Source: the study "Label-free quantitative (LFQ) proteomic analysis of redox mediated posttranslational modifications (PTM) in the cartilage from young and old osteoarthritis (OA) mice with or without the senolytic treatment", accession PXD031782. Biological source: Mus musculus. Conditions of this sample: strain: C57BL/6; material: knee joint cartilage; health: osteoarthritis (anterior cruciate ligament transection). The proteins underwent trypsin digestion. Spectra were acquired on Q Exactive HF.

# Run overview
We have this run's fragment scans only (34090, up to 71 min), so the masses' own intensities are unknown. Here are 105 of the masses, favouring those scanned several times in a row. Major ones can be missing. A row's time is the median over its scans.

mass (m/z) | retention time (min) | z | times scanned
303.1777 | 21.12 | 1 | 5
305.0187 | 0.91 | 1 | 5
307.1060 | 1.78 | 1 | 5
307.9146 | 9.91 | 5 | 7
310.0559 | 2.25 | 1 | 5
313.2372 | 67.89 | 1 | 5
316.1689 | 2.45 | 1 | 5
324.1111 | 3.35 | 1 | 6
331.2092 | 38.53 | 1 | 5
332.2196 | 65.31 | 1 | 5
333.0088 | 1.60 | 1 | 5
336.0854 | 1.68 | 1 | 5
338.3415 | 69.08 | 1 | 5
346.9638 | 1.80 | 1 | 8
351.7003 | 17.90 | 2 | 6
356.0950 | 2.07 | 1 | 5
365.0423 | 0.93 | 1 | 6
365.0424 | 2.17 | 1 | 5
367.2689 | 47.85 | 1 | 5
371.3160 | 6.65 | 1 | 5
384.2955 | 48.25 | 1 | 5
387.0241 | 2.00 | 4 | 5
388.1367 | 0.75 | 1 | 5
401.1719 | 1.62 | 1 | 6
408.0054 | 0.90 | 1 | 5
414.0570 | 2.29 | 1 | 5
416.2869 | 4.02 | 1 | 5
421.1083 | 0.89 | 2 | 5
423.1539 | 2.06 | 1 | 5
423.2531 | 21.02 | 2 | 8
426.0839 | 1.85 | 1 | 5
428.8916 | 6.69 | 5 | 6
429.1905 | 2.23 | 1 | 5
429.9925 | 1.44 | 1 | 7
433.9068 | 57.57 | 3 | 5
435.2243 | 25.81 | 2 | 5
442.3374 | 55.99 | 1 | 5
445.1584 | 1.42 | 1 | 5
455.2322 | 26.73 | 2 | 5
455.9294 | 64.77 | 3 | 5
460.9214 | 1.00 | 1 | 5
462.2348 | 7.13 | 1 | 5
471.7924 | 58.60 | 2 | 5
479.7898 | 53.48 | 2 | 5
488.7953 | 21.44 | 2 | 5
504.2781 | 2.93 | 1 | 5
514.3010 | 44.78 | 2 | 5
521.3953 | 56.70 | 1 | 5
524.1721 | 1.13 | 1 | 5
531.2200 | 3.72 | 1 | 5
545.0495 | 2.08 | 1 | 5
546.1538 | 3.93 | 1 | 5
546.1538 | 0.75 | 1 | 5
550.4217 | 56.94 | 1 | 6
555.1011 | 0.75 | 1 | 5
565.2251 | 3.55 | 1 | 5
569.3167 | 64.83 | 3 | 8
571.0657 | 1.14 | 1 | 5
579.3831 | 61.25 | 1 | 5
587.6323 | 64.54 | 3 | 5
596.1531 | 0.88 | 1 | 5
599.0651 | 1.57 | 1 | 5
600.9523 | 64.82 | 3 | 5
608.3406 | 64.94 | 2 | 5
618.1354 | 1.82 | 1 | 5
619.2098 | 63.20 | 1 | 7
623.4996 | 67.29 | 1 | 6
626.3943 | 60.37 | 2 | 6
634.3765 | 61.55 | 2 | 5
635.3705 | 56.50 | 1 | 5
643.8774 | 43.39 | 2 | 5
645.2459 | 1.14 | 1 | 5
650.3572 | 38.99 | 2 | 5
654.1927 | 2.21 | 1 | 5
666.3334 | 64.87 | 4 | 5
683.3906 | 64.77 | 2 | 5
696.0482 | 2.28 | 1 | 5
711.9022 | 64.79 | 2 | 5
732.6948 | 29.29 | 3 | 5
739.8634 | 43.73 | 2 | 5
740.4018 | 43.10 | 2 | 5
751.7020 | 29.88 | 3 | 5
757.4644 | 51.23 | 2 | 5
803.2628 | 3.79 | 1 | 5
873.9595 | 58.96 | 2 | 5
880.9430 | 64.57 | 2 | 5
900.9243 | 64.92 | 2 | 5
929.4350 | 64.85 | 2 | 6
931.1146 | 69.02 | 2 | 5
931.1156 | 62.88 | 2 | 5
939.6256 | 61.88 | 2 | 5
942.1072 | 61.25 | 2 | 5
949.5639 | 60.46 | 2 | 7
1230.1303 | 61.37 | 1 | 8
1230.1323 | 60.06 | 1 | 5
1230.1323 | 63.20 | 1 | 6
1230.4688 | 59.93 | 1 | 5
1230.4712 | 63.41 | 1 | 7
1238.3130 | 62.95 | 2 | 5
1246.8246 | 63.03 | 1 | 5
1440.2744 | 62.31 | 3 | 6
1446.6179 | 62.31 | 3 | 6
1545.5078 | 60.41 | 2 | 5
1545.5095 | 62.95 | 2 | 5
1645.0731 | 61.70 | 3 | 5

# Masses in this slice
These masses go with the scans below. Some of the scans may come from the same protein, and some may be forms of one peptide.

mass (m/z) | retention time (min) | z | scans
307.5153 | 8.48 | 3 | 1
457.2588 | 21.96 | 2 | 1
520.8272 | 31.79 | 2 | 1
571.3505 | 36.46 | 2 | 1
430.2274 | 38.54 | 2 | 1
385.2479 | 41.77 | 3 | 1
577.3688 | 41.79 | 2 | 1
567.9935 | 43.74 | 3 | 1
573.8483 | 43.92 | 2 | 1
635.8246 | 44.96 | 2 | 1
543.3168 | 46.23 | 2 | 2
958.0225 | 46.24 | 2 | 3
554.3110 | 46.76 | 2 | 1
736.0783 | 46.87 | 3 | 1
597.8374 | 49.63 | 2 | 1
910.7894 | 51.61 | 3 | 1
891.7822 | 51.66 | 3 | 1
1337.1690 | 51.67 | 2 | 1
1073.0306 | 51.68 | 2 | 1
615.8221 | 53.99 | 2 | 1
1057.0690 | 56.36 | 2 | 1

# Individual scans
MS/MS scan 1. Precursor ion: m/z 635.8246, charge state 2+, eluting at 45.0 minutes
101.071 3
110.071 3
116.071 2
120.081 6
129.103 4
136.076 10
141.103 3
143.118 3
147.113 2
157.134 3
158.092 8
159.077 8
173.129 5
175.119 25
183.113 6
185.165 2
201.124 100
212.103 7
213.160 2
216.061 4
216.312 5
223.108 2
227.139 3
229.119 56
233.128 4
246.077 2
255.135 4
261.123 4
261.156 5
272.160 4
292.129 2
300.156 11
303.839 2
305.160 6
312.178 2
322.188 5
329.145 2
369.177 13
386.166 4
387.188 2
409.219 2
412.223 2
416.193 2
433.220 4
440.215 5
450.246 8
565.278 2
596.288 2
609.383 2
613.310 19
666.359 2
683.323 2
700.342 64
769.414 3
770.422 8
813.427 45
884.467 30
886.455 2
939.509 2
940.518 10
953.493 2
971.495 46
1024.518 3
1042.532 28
Top candidate: DLASALSYQFR, 0.99
Protein: N-acetylneuraminate lyase (Npl, Q9DCJ9)
Peak annotations: 101.071: Imm-Q, 120.081: Imm-F, 136.076: Imm-Y, 158.092: y1-NH3, 159.077: internal AS, 175.119: y1, 201.124: a2, 229.119: b2, 272.160: a3, 292.129: internal YQ, 300.156: b3, 305.160: y2-NH3, 322.188: y2, 369.177: b4-H2O, 387.188: b4, 433.220: y3-NH3, 440.215: b5-H2O, 450.246: y3, 596.288: y4-NH3, 613.310: y4, 700.342: y5, 813.427: y6, 884.467: y7, 953.493: y8-H2O, 971.495: y8, 1024.518: y9-H2O, 1042.532: y9

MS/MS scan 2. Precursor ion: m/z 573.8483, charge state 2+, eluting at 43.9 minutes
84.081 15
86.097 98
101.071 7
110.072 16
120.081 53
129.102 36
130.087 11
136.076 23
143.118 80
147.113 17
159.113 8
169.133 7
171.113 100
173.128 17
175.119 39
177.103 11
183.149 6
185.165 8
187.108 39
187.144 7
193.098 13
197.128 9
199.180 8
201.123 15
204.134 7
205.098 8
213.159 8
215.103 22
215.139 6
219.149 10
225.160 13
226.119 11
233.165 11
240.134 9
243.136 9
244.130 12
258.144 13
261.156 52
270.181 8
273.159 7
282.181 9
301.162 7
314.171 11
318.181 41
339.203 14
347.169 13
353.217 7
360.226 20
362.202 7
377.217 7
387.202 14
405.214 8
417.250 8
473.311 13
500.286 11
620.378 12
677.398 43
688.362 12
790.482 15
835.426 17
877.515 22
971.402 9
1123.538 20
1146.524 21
Top candidate: VAVSIGFLVNK, 0.99
Protein: Inositol monophosphatase 1 (Impa1, O55023)
Peak annotations: 84.081: Imm-K-NH3, 86.097: Imm-L/I, 120.081: Imm-F, 129.102: y1-H2O, 130.087: y1-NH3, 143.118: a2, 147.113: y1, 159.113: internal VS-CO, 171.113: b2, 173.128: internal SI-CO, 177.103: internal GF-CO, 185.165: internal LV-CO, 187.108: internal VS, 201.123: internal SI, 205.098: internal GF, 213.159: internal LV, 240.134: internal AVS-H2O, 244.130: y2-NH3, 258.144: internal AVS, 261.156: y2, 270.181: b3, 318.181: internal IGF, 339.203: y6^2, 360.226: y3, 405.214: internal SIGF, 417.250: internal GFLV, 473.311: y4, 620.378: y5, 677.398: y6, 790.482: y7, 877.515: y8

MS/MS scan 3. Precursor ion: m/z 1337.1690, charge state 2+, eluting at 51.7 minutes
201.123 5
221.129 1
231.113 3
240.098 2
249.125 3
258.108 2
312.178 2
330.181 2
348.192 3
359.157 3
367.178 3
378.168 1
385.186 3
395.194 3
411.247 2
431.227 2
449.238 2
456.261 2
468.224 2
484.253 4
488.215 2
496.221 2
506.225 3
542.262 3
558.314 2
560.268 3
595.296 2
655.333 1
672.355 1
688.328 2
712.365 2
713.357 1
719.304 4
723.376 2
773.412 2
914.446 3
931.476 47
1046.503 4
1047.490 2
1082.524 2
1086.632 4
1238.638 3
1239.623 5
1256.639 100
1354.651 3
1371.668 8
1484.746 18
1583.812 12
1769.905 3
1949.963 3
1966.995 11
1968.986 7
Top candidate: TVFTEQPTWVIDPIDGTTNFVHR, 0.99
Protein: a variant or close relative of Inositol monophosphatase 1 (Impa1, O55023)
Peak annotations: 201.123: b2, 221.129: internal FT-CO, 231.113: internal FT-H2O, 240.098: internal EQ-H2O, 249.125: internal FT, 258.108: internal EQ, 312.178: y2, 330.181: b3-H2O, 348.192: b3, 359.157: internal TEQ, 367.178: internal PTW-H2O, 378.168: internal FTE, 385.186: internal PTW, 411.247: y3, 431.227: b4-H2O, 449.238: b4, 484.253: internal PTWV, 506.225: internal FTEQ, 558.314: y4, 560.268: b5-H2O, 655.333: y5-NH3, 672.355: y5, 688.328: b6-H2O, 712.365: internal PTWVID, 773.412: y6, 914.446: y8-NH3, 931.476: y8, 1046.503: y9, 1238.638: y11-H2O, 1239.623: y11-NH3, 1256.639: y11, 1354.651: y12-NH3, 1371.668: y12, 1484.746: y13, 1583.812: y14, 1769.905: y15

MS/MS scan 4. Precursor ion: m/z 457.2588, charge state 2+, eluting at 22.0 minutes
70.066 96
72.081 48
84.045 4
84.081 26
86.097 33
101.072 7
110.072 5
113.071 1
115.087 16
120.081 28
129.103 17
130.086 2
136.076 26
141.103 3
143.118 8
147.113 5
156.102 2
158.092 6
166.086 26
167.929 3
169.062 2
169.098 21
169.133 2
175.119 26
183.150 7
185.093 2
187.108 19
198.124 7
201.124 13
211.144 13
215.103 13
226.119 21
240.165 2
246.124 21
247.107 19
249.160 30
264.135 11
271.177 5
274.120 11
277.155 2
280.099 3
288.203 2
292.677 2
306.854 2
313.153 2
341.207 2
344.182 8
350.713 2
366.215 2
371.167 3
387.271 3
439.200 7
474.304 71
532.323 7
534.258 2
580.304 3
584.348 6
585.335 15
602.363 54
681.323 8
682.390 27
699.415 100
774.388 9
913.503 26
Top candidate: VDPQSVIR, 0.99
Protein: Matrix metalloproteinase-9 (Mmp9, P41245)
Peak annotations: 70.066: Imm-P, 72.081: Imm-V, 84.045: Imm-Q-NH3, 86.097: Imm-L/I, 101.072: Imm-Q, 158.092: y1-NH3, 175.119: y1, 187.108: a2, 198.124: internal PQ-CO, 215.103: b2, 226.119: internal PQ, 271.177: y2-NH3, 288.203: y2, 292.677: y5-H2O^2, 313.153: internal PQS, 341.207: y6-H2O^2, 387.271: y3, 474.304: y4, 584.348: y5-H2O, 585.335: y5-NH3, 602.363: y5, 682.390: y6-NH3, 699.415: y6

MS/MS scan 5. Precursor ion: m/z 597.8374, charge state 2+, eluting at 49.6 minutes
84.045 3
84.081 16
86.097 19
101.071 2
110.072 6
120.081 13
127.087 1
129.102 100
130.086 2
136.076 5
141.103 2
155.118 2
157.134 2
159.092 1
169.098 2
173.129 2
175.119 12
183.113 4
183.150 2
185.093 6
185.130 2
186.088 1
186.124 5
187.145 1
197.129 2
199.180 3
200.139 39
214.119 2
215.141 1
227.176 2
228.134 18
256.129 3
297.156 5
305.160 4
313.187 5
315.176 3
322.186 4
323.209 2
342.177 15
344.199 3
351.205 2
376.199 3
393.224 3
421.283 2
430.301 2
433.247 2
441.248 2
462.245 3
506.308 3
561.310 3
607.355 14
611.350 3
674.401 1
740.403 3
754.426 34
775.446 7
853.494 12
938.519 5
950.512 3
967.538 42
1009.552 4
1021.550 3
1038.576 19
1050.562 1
Top candidate: [+57.0215]-VANVFTLAFR, 0.85
Protein: Eosinophil peroxidase (Epx, P49290)
Peak annotations: 86.097: Imm-L/I, 120.081: Imm-F, 129.102: a1, 157.134: internal LA-CO, 175.119: y1, 185.130: internal LA, 186.088: internal AN, 186.124: internal NV-CO, 187.145: internal TL-CO, 197.129: internal TL-H2O, 200.139: a2, 214.119: internal NV, 215.141: internal TL, 228.134: b2, 305.160: y2-NH3, 322.186: y2, 342.177: b3, 376.199: y3-NH3, 393.224: y3, 433.247: internal FTLA, 441.248: b4, 506.308: y4, 607.355: y5, 754.426: y6, 853.494: y7, 950.512: y8-NH3, 967.538: y8, 1021.550: y9-NH3, 1038.576: y9

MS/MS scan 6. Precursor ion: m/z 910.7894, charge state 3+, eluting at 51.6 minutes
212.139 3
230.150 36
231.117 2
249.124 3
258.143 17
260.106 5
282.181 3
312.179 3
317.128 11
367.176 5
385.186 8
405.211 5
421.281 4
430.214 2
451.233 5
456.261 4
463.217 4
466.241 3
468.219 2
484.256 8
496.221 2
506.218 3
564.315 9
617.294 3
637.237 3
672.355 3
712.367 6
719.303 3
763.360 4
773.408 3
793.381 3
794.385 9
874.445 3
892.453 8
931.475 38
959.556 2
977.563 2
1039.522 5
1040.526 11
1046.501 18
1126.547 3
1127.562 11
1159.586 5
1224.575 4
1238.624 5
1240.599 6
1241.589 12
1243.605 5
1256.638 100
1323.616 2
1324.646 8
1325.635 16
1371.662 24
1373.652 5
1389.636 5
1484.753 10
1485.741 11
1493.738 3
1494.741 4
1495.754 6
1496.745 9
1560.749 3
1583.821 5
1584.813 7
Compared with scan 3, the neutral mass is about 57.02 Da heavier. The peaks in common include scan 3's y5, y6, y8, y9, y11, y12, y13 and y14. Shifted by that mass: scan 3's b2 to 258.143, b3 to 405.211.
Top candidate: [+57.0215]-TVFTEQPTWVIDPIDGTTNFVHR, 0.70
Protein: a variant or close relative of Inositol monophosphatase 1 (Impa1, O55023), if the peptide is right
Peak annotations: 230.150: a2, 249.124: internal FT, 258.143: b2, 312.179: y2, 367.176: internal PTW-H2O, 385.186: internal PTW, 405.211: b3, 466.241: y8^2, 484.256: internal PTWV, 617.294: b5-H2O, 672.355: y5, 712.367: internal PTWVID, 763.360: b6, 773.408: y6, 874.445: y7, 931.475: y8, 1039.522: y18-H2O^2, 1046.501: y9, 1159.586: y10, 1238.624: y11-H2O, 1256.638: y11, 1371.662: y12, 1484.753: y13, 1583.821: y14, 1584.813: y14 13C

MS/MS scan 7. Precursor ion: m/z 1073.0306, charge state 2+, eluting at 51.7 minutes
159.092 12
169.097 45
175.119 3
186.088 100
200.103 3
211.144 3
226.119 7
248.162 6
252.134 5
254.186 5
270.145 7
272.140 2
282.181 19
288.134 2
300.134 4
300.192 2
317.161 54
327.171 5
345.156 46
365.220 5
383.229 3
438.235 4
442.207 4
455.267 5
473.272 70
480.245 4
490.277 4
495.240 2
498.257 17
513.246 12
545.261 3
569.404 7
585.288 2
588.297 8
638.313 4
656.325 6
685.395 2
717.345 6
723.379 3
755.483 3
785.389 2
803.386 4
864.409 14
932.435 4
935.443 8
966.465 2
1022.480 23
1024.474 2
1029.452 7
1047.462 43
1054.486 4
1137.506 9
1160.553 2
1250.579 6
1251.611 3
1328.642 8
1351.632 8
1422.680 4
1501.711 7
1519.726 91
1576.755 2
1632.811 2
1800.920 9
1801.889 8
Top candidate: [+57.0215]-TWPALPATLDSAFEDPQTK, 0.70
Protein: Matrix metalloproteinase-9 (Mmp9, P41245), if the peptide is right
Peak annotations: 159.092: Imm-W, 169.097: internal PA, 211.144: internal LP, 226.119: internal PQ, 248.162: y2, 252.134: internal PAT-H2O, 270.145: internal PAT, 282.181: internal PAL, 317.161: a2, 345.156: b2, 383.229: internal LPAT, 442.207: b3, 455.267: y4-H2O, 473.272: y4, 495.240: b4-H2O, 498.257: internal PATLD, 513.246: b4, 585.288: internal PATLDS, 588.297: y5, 717.345: y6, 723.379: b6, 864.409: y7, 935.443: y8, 1022.480: y9, 1137.506: y10, 1250.579: y11, 1351.632: y12, 1422.680: y13, 1501.711: y14-H2O, 1519.726: y14, 1632.811: y15, 1800.920: y17

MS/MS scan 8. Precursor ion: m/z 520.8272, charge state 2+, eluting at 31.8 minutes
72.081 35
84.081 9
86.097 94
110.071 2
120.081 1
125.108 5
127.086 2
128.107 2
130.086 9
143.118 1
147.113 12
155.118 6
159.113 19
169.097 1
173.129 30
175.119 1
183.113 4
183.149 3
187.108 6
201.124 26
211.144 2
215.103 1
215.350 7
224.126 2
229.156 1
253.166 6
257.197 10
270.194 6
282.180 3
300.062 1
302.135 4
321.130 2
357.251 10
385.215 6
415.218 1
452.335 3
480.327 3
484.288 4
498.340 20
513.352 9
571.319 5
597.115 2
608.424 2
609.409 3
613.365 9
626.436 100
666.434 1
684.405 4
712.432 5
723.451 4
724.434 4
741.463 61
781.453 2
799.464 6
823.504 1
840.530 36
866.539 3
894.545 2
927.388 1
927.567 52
Top candidate: LSVDLRPLK, 0.99
Protein: Myosin-binding protein C, slow-type (Mybpc1, A0A571BEN1)
Peak annotations: 72.081: Imm-V, 84.081: Imm-K-NH3, 86.097: Imm-L/I, 130.086: y1-NH3, 147.113: y1, 159.113: internal SV-CO, 169.097: internal SV-H2O, 173.129: a2, 183.113: b2-H2O, 183.149: internal PL-CO, 187.108: internal SV, 201.124: b2, 211.144: internal PL, 215.103: internal VD, 270.194: internal LR, 282.180: b3-H2O, 302.135: internal SVD, 357.251: y3, 415.218: b4, 480.327: internal LRPL, 484.288: internal VDLR, 513.352: y4, 609.409: y5-NH3, 626.436: y5, 684.405: b6, 723.451: y6-H2O, 724.434: y6-NH3, 741.463: y6, 781.453: b7, 823.504: y7-NH3, 840.530: y7, 894.545: b8, 927.567: y8

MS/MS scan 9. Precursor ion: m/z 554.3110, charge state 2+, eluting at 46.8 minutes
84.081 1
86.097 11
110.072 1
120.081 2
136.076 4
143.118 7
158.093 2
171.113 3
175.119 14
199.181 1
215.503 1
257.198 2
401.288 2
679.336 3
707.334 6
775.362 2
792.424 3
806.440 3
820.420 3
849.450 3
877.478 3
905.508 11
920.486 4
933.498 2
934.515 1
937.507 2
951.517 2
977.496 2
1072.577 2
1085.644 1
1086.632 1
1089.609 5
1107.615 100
Top candidate: GLAGAVSELLR, carrying a sodium ion in place of a proton (+21.982 Da) at an undetermined site, 0.40
Protein: Talin-1 (Tln1, P26039), if the peptide is right
Peak annotations: 86.097: Imm-L/I, 143.118: a2, 158.093: y1-NH3, 171.113: b2, 175.119: y1, 401.288: y3, 679.336: a8, 707.334: b8, 792.424: y7-NH3, 820.420: b9, 849.450: y8-NH3, 905.508: a10, 920.486: y9-NH3, 933.498: b10, 937.507: y9, 1107.615: precursor

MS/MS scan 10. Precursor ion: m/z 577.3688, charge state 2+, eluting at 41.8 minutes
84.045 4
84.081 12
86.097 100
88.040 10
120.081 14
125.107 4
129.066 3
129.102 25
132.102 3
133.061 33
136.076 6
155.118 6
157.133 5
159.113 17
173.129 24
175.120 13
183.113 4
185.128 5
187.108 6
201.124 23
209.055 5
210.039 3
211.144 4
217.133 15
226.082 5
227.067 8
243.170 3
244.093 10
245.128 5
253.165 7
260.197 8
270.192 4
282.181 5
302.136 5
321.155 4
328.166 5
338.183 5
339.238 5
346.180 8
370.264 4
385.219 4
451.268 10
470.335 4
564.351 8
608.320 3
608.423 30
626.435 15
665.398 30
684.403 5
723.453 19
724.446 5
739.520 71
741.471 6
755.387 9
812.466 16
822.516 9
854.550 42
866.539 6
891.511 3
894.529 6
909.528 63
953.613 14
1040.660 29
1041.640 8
Compared with scan 8, this peptide measures about 113.08 Da heavier. The peaks in common include scan 8's b2 and b6. Shifted by that mass: scan 8's y1 to 260.197 (y2 here), y3 to 470.335 (y4 here), y4 to 626.435 (y5 here), y5 to 739.520 (y6 here), y6 to 854.550 (y7 here).
Top candidate: LSVDLRPLKI, 0.99
Protein: Myosin-binding protein C, slow-type (Mybpc1, A0A571BEN1)
Peak annotations: 84.081: Imm-K-NH3, 86.097: Imm-L/I, 88.040: Imm-D, 132.102: y1, 159.113: internal SV-CO, 173.129: a2, 183.113: b2-H2O, 187.108: internal SV, 201.124: b2, 211.144: internal PL, 243.170: y2-NH3, 260.197: y2, 270.192: internal LR, 282.181: b3-H2O, 302.136: internal SVD, 339.238: internal PLK, 370.264: y6^2, 385.219: internal DLR, 470.335: y4, 626.435: y5, 684.403: b6, 739.520: y6, 854.550: y7, 953.613: y8

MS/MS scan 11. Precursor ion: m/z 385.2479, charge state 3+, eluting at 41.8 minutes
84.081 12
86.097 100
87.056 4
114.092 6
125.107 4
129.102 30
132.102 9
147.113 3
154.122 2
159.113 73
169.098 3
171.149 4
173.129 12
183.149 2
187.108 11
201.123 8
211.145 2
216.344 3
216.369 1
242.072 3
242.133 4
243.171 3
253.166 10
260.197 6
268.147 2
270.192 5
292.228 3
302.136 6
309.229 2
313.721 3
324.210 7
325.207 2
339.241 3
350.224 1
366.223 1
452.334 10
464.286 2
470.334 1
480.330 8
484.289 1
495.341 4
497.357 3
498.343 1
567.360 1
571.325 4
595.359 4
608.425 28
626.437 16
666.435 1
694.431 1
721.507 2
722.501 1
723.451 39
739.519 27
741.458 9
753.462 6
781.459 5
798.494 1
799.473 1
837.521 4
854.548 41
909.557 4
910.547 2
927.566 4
Same neutral mass as scan 10, at another charge and at about the same time. Shared peaks include scan 10's b2, y1, y2, y4, y5, y6 and y7.
Top candidate: LSVDLRPLKI, 0.99
Protein: Myosin-binding protein C, slow-type (Mybpc1, A0A571BEN1)
Peak annotations: 84.081: Imm-K-NH3, 86.097: Imm-L/I, 114.092: y1-H2O, 132.102: y1, 159.113: internal SV-CO, 169.098: internal SV-H2O, 173.129: a2, 183.149: internal PL-CO, 187.108: internal SV, 201.123: b2, 211.145: internal PL, 243.171: y2-NH3, 260.197: y2, 270.192: internal LR, 302.136: internal SVD, 313.721: y5^2, 339.241: internal PLK, 470.334: y4, 480.330: internal LRPL, 484.289: internal VDLR, 495.341: internal RPLK, 626.437: y5, 739.519: y6, 753.462: a7, 781.459: b7, 837.521: y7-NH3, 854.548: y7

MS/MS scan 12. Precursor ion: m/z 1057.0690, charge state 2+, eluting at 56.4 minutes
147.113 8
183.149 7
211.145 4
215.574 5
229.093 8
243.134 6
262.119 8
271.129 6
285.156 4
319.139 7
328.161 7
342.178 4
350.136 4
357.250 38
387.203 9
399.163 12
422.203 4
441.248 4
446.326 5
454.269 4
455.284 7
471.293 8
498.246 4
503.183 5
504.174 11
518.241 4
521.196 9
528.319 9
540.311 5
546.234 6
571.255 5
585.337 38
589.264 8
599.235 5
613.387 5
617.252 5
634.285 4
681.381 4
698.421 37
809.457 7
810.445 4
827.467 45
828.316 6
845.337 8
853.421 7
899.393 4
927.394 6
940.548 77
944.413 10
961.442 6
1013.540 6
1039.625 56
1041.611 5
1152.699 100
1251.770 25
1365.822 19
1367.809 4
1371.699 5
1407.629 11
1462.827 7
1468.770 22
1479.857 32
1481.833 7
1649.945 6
Top candidate: SDFNGLNNVLVIELGGNPLK, 0.99
Protein: Decorin (Dcn, P28654)
Peak annotations: 147.113: y1, 183.149: internal PL-CO, 211.145: internal PL, 229.093: internal NN, 243.134: internal IE, 262.119: internal FN, 285.156: internal NGL, 319.139: internal FNG, 328.161: internal NNV, 342.178: internal LNN, 350.136: b3, 357.250: y3, 441.248: internal LNNV, 454.269: y4-NH3, 471.293: y4, 504.174: b5-NH3, 521.196: b5, 528.319: y5, 585.337: y6, 617.252: b6-NH3, 634.285: b6, 698.421: y7, 809.457: y8-H2O, 810.445: y8-NH3, 827.467: y8, 845.337: b8-NH3, 940.548: y9, 944.413: b9-NH3, 961.442: b9, 1039.625: y10, 1152.699: y11, 1251.770: y12, 1365.822: y13, 1462.827: y14-NH3, 1479.857: y14

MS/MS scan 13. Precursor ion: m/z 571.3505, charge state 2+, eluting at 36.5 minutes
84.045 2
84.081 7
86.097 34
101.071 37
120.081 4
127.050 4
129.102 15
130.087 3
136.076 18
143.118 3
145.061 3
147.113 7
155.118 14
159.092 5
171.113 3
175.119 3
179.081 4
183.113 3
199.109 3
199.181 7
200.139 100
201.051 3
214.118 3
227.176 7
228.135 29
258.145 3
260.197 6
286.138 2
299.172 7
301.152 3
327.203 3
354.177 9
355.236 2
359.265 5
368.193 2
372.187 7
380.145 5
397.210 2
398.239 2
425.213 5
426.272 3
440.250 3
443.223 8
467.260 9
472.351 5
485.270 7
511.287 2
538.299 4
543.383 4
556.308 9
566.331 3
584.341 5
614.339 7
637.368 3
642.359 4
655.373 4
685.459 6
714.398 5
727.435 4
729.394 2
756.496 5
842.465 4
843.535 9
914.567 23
Top candidate: [+57.0215]-AVASAAAALVLK, 0.70
Protein: Talin-1 (Tln1, P26039), if the peptide is right
Peak annotations: 84.081: Imm-K-NH3, 86.097: Imm-L/I, 101.071: a1, 129.102: y1-H2O, 130.087: y1-NH3, 143.118: internal VA-CO, 147.113: y1, 171.113: internal VA, 200.139: a2, 214.118: internal AAA, 228.135: b2, 258.145: internal VAS, 260.197: y2, 299.172: b3, 301.152: internal ASAA, 327.203: internal AAAL, 355.236: internal AALV, 359.265: y3, 368.193: b4-H2O, 472.351: y4, 543.383: y5, 685.459: y7, 756.496: y8, 843.535: y9, 914.567: y10

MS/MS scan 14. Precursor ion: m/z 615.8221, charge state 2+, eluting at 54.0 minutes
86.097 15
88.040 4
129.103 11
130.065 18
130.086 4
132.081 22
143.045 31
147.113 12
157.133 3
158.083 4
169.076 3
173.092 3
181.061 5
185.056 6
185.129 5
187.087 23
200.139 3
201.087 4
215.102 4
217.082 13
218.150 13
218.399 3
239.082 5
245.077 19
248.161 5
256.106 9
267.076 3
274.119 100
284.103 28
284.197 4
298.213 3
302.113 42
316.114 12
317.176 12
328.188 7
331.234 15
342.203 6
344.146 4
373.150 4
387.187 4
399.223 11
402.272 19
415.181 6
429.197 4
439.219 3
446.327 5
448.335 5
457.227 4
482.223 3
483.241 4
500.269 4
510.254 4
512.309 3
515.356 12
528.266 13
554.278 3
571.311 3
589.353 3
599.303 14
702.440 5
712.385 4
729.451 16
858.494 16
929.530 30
Top candidate: DWAEDVLALAK, 0.99
Protein: 1-phosphatidylinositol 4,5-bisphosphate phosphodiesterase beta-2 (Plcb2, A3KGF7)
Peak annotations: 86.097: Imm-L/I, 88.040: a1, 129.103: y1-H2O, 130.086: y1-NH3, 147.113: y1, 157.133: internal LA-CO, 173.092: internal AE-CO, 185.129: internal LA, 200.139: y2-H2O, 201.087: internal AE, 215.102: internal DV, 217.082: internal ED-CO, 218.150: y2, 245.077: internal ED, 274.119: a2, 284.103: b2-H2O, 284.197: internal VLA, 298.213: internal LAL, 302.113: b2, 316.114: internal AED, 328.188: internal DVL, 331.234: y3, 344.146: internal EDV, 373.150: b3, 399.223: internal DVLA, 402.272: y4, 415.181: internal AEDV, 457.227: internal EDVL, 515.356: y5, 729.451: y7, 858.494: y8, 929.530: y9

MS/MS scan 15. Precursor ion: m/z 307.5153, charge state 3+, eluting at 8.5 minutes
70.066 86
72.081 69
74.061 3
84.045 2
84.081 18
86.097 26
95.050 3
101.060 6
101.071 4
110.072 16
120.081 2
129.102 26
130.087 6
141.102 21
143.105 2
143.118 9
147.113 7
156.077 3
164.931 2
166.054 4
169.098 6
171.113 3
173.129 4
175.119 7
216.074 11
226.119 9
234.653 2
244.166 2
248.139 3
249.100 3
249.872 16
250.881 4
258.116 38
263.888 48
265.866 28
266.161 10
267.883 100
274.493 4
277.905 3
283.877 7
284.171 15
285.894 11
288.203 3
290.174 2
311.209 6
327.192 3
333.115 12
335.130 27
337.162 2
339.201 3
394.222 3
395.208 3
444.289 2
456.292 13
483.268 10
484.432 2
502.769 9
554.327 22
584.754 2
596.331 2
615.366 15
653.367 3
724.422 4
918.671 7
Top candidate: VPAGLAQHK, 0.98
Protein: Decorin (Dcn, P28654)
Peak annotations: 70.066: Imm-P, 72.081: Imm-V, 74.061: y1^2, 84.045: Imm-Q-NH3, 84.081: Imm-K-NH3, 86.097: Imm-L/I, 101.071: Imm-Q, 110.072: Imm-H, 129.102: y1-H2O, 130.087: y1-NH3, 147.113: y1, 226.119: internal PAG, 266.161: y2-H2O, 274.493: y8^3, 284.171: y2, 327.192: y6^2, 337.162: internal AQH, 339.201: internal PAGL, 394.222: y3-H2O, 395.208: y3-NH3, 483.268: y4, 653.367: y6, 724.422: y7

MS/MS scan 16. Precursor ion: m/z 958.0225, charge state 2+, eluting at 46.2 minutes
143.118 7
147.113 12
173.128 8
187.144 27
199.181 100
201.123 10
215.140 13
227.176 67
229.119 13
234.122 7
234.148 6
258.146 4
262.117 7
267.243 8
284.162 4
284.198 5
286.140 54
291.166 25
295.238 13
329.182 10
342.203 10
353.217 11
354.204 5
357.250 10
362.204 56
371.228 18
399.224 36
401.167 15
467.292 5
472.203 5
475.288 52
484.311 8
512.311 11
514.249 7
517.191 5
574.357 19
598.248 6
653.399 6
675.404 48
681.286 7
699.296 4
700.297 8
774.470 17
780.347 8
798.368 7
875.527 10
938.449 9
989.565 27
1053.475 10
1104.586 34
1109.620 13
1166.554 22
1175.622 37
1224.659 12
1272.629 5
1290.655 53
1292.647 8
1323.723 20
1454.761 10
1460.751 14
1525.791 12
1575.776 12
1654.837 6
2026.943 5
Top candidate: IILDGLDADNTVTVIAGSK, 0.99
Protein: Myosin-binding protein C, slow-type (Mybpc1, A0A571BEN1)
Peak annotations: 147.113: y1, 173.128: internal TV-CO, 199.181: a2, 201.123: internal TV, 227.176: b2, 229.119: internal LD, 234.148: y2, 284.198: internal VIA, 286.140: internal LDG, 291.166: y3, 329.182: internal IAGS, 342.203: internal ILD, 362.204: y4, 399.224: internal ILDG, 401.167: internal DGLD, 475.288: y5, 484.311: a5, 512.311: b5, 574.357: y6, 675.404: y7, 774.470: y8, 875.527: y9, 989.565: y10, 1104.586: y11, 1175.622: y12, 1272.629: y13-H2O, 1290.655: y13, 1460.751: y15, 1575.776: y16

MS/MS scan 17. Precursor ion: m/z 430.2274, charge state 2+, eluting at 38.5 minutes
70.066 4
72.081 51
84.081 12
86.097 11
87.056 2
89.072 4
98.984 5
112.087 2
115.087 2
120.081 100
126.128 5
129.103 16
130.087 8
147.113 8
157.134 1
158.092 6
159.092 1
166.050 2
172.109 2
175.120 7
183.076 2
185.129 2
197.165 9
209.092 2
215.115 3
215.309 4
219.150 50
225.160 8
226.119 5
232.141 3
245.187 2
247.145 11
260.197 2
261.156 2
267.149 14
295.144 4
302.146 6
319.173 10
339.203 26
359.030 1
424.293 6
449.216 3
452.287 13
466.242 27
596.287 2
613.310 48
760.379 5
Top candidate: VFFFSGR, 0.99
Protein: Matrix metalloproteinase-9 (Mmp9, P41245)
Peak annotations: 72.081: Imm-V, 112.087: Imm-R-NH3, 120.081: Imm-F, 158.092: y1-NH3, 175.120: y1, 215.115: y2-NH3, 219.150: a2, 232.141: y2, 247.145: b2, 267.149: internal FF-CO, 295.144: internal FF, 302.146: y3-NH3, 319.173: y3, 449.216: y4-NH3, 466.242: y4, 596.287: y5-NH3, 613.310: y5, 760.379: y6

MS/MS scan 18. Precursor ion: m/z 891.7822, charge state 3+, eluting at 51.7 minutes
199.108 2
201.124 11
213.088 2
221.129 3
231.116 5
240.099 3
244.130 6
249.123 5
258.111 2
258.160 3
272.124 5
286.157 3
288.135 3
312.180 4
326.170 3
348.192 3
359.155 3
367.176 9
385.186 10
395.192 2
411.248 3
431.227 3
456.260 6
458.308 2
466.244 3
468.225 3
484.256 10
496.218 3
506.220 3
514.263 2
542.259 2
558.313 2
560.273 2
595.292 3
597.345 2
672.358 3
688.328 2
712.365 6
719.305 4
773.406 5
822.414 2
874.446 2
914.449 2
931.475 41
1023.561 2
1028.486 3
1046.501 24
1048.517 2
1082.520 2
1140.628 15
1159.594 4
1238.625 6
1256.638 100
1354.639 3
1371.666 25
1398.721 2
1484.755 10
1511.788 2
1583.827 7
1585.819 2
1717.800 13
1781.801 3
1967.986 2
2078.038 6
Same neutral mass as scan 3, in a different charge state and at about the same time. Recurring here: that scan's y5, y6, y8, y9, y11, y12, y13 and y14.
Top candidate: TVFTEQPTWVIDPIDGTTNFVHR, 0.99
Protein: a variant or close relative of Inositol monophosphatase 1 (Impa1, O55023)
Peak annotations: 199.108: internal PT, 201.124: b2, 213.088: internal DP, 221.129: internal FT-CO, 240.099: internal EQ-H2O, 249.123: internal FT, 258.111: internal EQ, 258.160: internal WV-CO, 286.157: internal WV, 288.135: internal TW, 312.180: y2, 326.170: internal IDP, 348.192: b3, 359.155: internal TEQ, 367.176: internal PTW-H2O, 385.186: internal PTW, 411.248: y3, 431.227: b4-H2O, 466.244: y8^2, 484.256: internal PTWV, 514.263: internal WVID, 558.313: y4, 560.273: b5-H2O, 672.358: y5, 688.328: b6-H2O, 712.365: internal PTWVID, 773.406: y6, 874.446: y7, 914.449: y8-NH3, 931.475: y8, 1028.486: y9-H2O, 1046.501: y9, 1048.517: y18^2, 1159.594: y10, 1238.625: y11-H2O, 1256.638: y11, 1354.639: y12-NH3, 1371.666: y12, 1484.755: y13, 1583.827: y14, 1967.986: y17, 2078.038: y18-H2O

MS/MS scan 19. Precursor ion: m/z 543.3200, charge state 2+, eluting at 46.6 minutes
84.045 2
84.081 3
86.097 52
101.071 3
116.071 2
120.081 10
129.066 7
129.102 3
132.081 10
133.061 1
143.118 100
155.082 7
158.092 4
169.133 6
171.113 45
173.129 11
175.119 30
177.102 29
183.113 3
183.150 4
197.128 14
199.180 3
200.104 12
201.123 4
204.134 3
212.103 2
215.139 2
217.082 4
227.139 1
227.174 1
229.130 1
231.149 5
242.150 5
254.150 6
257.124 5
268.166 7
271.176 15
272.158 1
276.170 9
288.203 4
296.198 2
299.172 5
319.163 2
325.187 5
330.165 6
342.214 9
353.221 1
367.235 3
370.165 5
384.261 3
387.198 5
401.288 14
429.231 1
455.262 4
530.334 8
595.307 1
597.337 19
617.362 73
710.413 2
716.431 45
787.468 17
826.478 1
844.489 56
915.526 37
Top candidate: GLAGAVSELLR, 0.99
Protein: Talin-1 (Tln1, P26039)
Peak annotations: 84.045: Imm-E-H2O, 86.097: Imm-L/I, 101.071: internal AG-CO, 129.066: internal AG, 143.118: a2, 158.092: y1-NH3, 171.113: b2, 175.119: y1, 199.180: internal LL-CO, 200.104: internal AGA, 217.082: internal SE, 227.174: internal LL, 242.150: b3, 271.176: y2-NH3, 288.203: y2, 299.172: b4, 330.165: internal SEL, 384.261: y3-NH3, 401.288: y3, 530.334: y4, 617.362: y5, 716.431: y6, 787.468: y7, 826.478: y8-H2O, 844.489: y8, 915.526: y9

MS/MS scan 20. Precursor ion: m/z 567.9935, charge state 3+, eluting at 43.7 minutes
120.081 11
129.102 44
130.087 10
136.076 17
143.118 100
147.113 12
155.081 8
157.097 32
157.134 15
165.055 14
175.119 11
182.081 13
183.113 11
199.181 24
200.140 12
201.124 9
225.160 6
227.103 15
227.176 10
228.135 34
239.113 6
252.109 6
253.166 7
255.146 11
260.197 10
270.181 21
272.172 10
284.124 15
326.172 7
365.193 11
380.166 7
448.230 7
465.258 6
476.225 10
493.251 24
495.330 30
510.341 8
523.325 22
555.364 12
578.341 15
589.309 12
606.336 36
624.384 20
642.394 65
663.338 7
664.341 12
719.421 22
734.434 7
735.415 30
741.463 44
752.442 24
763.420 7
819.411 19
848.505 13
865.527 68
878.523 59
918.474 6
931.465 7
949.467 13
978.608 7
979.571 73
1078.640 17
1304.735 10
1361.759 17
Top candidate: [+57.0215]-LGLGPEVTHVSGLLPR, 0.70
Protein: Matrix metalloproteinase-9 (Mmp9, P41245), if the peptide is right
Peak annotations: 143.118: a1, 155.081: internal GP, 175.119: y1, 183.113: internal VT-H2O, 199.181: internal LL-CO, 200.140: a2, 201.124: internal VT, 227.103: internal PE, 227.176: internal LL, 228.135: b2, 239.113: internal TH, 255.146: y2-NH3, 272.172: y2, 284.124: internal GPE, 326.172: internal PEV, 555.364: y5, 624.384: y6-H2O, 642.394: y6, 741.463: y7, 878.523: y8, 979.571: y9, 1078.640: y10, 1304.735: y12, 1361.759: y13

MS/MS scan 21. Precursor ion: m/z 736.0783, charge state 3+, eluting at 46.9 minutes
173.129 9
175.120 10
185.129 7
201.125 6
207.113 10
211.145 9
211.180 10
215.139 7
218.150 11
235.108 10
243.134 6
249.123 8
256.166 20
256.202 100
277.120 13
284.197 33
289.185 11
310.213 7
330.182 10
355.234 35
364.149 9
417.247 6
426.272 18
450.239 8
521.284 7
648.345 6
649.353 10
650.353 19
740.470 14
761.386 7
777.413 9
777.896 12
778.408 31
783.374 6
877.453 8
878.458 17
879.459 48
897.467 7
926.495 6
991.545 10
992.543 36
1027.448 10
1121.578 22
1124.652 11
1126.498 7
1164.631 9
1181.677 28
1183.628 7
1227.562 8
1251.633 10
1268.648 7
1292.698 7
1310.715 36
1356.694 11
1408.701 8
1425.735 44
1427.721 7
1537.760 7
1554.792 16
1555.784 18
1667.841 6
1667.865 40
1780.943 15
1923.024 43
Top candidate: [+57.0215]-LLAALLEDEGGNGRPLLQAAK, 0.60
Protein: Talin-1 (Tln1, P26039), if the peptide is right
Peak annotations: 185.129: internal LA, 201.125: y2-NH3, 211.145: internal PL, 215.139: internal LE-CO, 218.150: y2, 243.134: internal LE, 256.166: internal LAA, 256.202: a2, 284.197: b2, 289.185: y3, 355.234: b3, 417.247: y4, 426.272: b4, 740.470: y7, 777.896: y15^2, 926.495: y18^2, 1121.578: b11-H2O, 1124.652: y11, 1164.631: y12-NH3, 1181.677: y12, 1292.698: y13-H2O, 1310.715: y13, 1408.701: y14-NH3, 1425.735: y14, 1537.760: y15-NH3, 1554.792: y15, 1555.784: y15 13C, 1667.865: y16, 1780.943: y17, 1923.024: y19

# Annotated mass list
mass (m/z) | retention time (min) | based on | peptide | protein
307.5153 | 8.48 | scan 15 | VPAGLAQHK | Dcn
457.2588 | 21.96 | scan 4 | VDPQSVIR | Mmp9
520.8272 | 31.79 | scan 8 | LSVDLRPLK | Mybpc1
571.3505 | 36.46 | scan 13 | [+57.0215]-AVASAAAALVLK (uncertain) | Tln1, if the peptide is right
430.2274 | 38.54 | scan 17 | VFFFSGR | Mmp9
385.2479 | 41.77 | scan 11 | LSVDLRPLKI | Mybpc1
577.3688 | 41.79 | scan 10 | LSVDLRPLKI | Mybpc1
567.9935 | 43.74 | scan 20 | [+57.0215]-LGLGPEVTHVSGLLPR (uncertain) | Mmp9, if the peptide is right
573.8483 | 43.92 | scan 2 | VAVSIGFLVNK | Impa1
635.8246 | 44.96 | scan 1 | DLASALSYQFR | Npl
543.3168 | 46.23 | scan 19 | GLAGAVSELLR | Tln1
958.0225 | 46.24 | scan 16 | IILDGLDADNTVTVIAGSK | Mybpc1
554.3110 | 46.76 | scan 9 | GLAGAVSELLR plus a sodium ion in place of a proton (+21.982 Da), site not determined (only a guess) | Tln1, if the peptide is right
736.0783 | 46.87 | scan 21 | [+57.0215]-LLAALLEDEGGNGRPLLQAAK (uncertain) | Tln1, if the peptide is right
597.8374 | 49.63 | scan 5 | [+57.0215]-VANVFTLAFR | Epx
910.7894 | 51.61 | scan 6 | [+57.0215]-TVFTEQPTWVIDPIDGTTNFVHR (uncertain) | a variant or close relative of Impa1, if the peptide is right
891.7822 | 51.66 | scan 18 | TVFTEQPTWVIDPIDGTTNFVHR | a variant or close relative of Impa1
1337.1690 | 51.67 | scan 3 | TVFTEQPTWVIDPIDGTTNFVHR | a variant or close relative of Impa1
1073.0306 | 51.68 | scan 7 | [+57.0215]-TWPALPATLDSAFEDPQTK (uncertain) | Mmp9, if the peptide is right
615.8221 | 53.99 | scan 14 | DWAEDVLALAK | Plcb2
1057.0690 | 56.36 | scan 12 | SDFNGLNNVLVIELGGNPLK | Dcn

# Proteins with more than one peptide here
- Scans 2, 3 and 18: 2 peptides of Inositol monophosphatase 1 (Impa1, O55023) or of its close relatives. Scan 6 may belong here too.
- Scans 4 and 17: 2 peptides of Matrix metalloproteinase-9 (Mmp9, P41245). These scans cover residues 597-603 and 660-667 of its 730 residues. Scans 7 and 20 may belong here too.
- Scans 8, 10, 11 and 16: 3 peptides of Myosin-binding protein C, slow-type (Mybpc1, A0A571BEN1). These scans cover residues 413-422 and 511-529 of its 1139 residues.
- Scans 12 and 15: 2 peptides of Decorin (Dcn, P28654). These scans cover residues 163-182 and 279-287 of its 354 residues.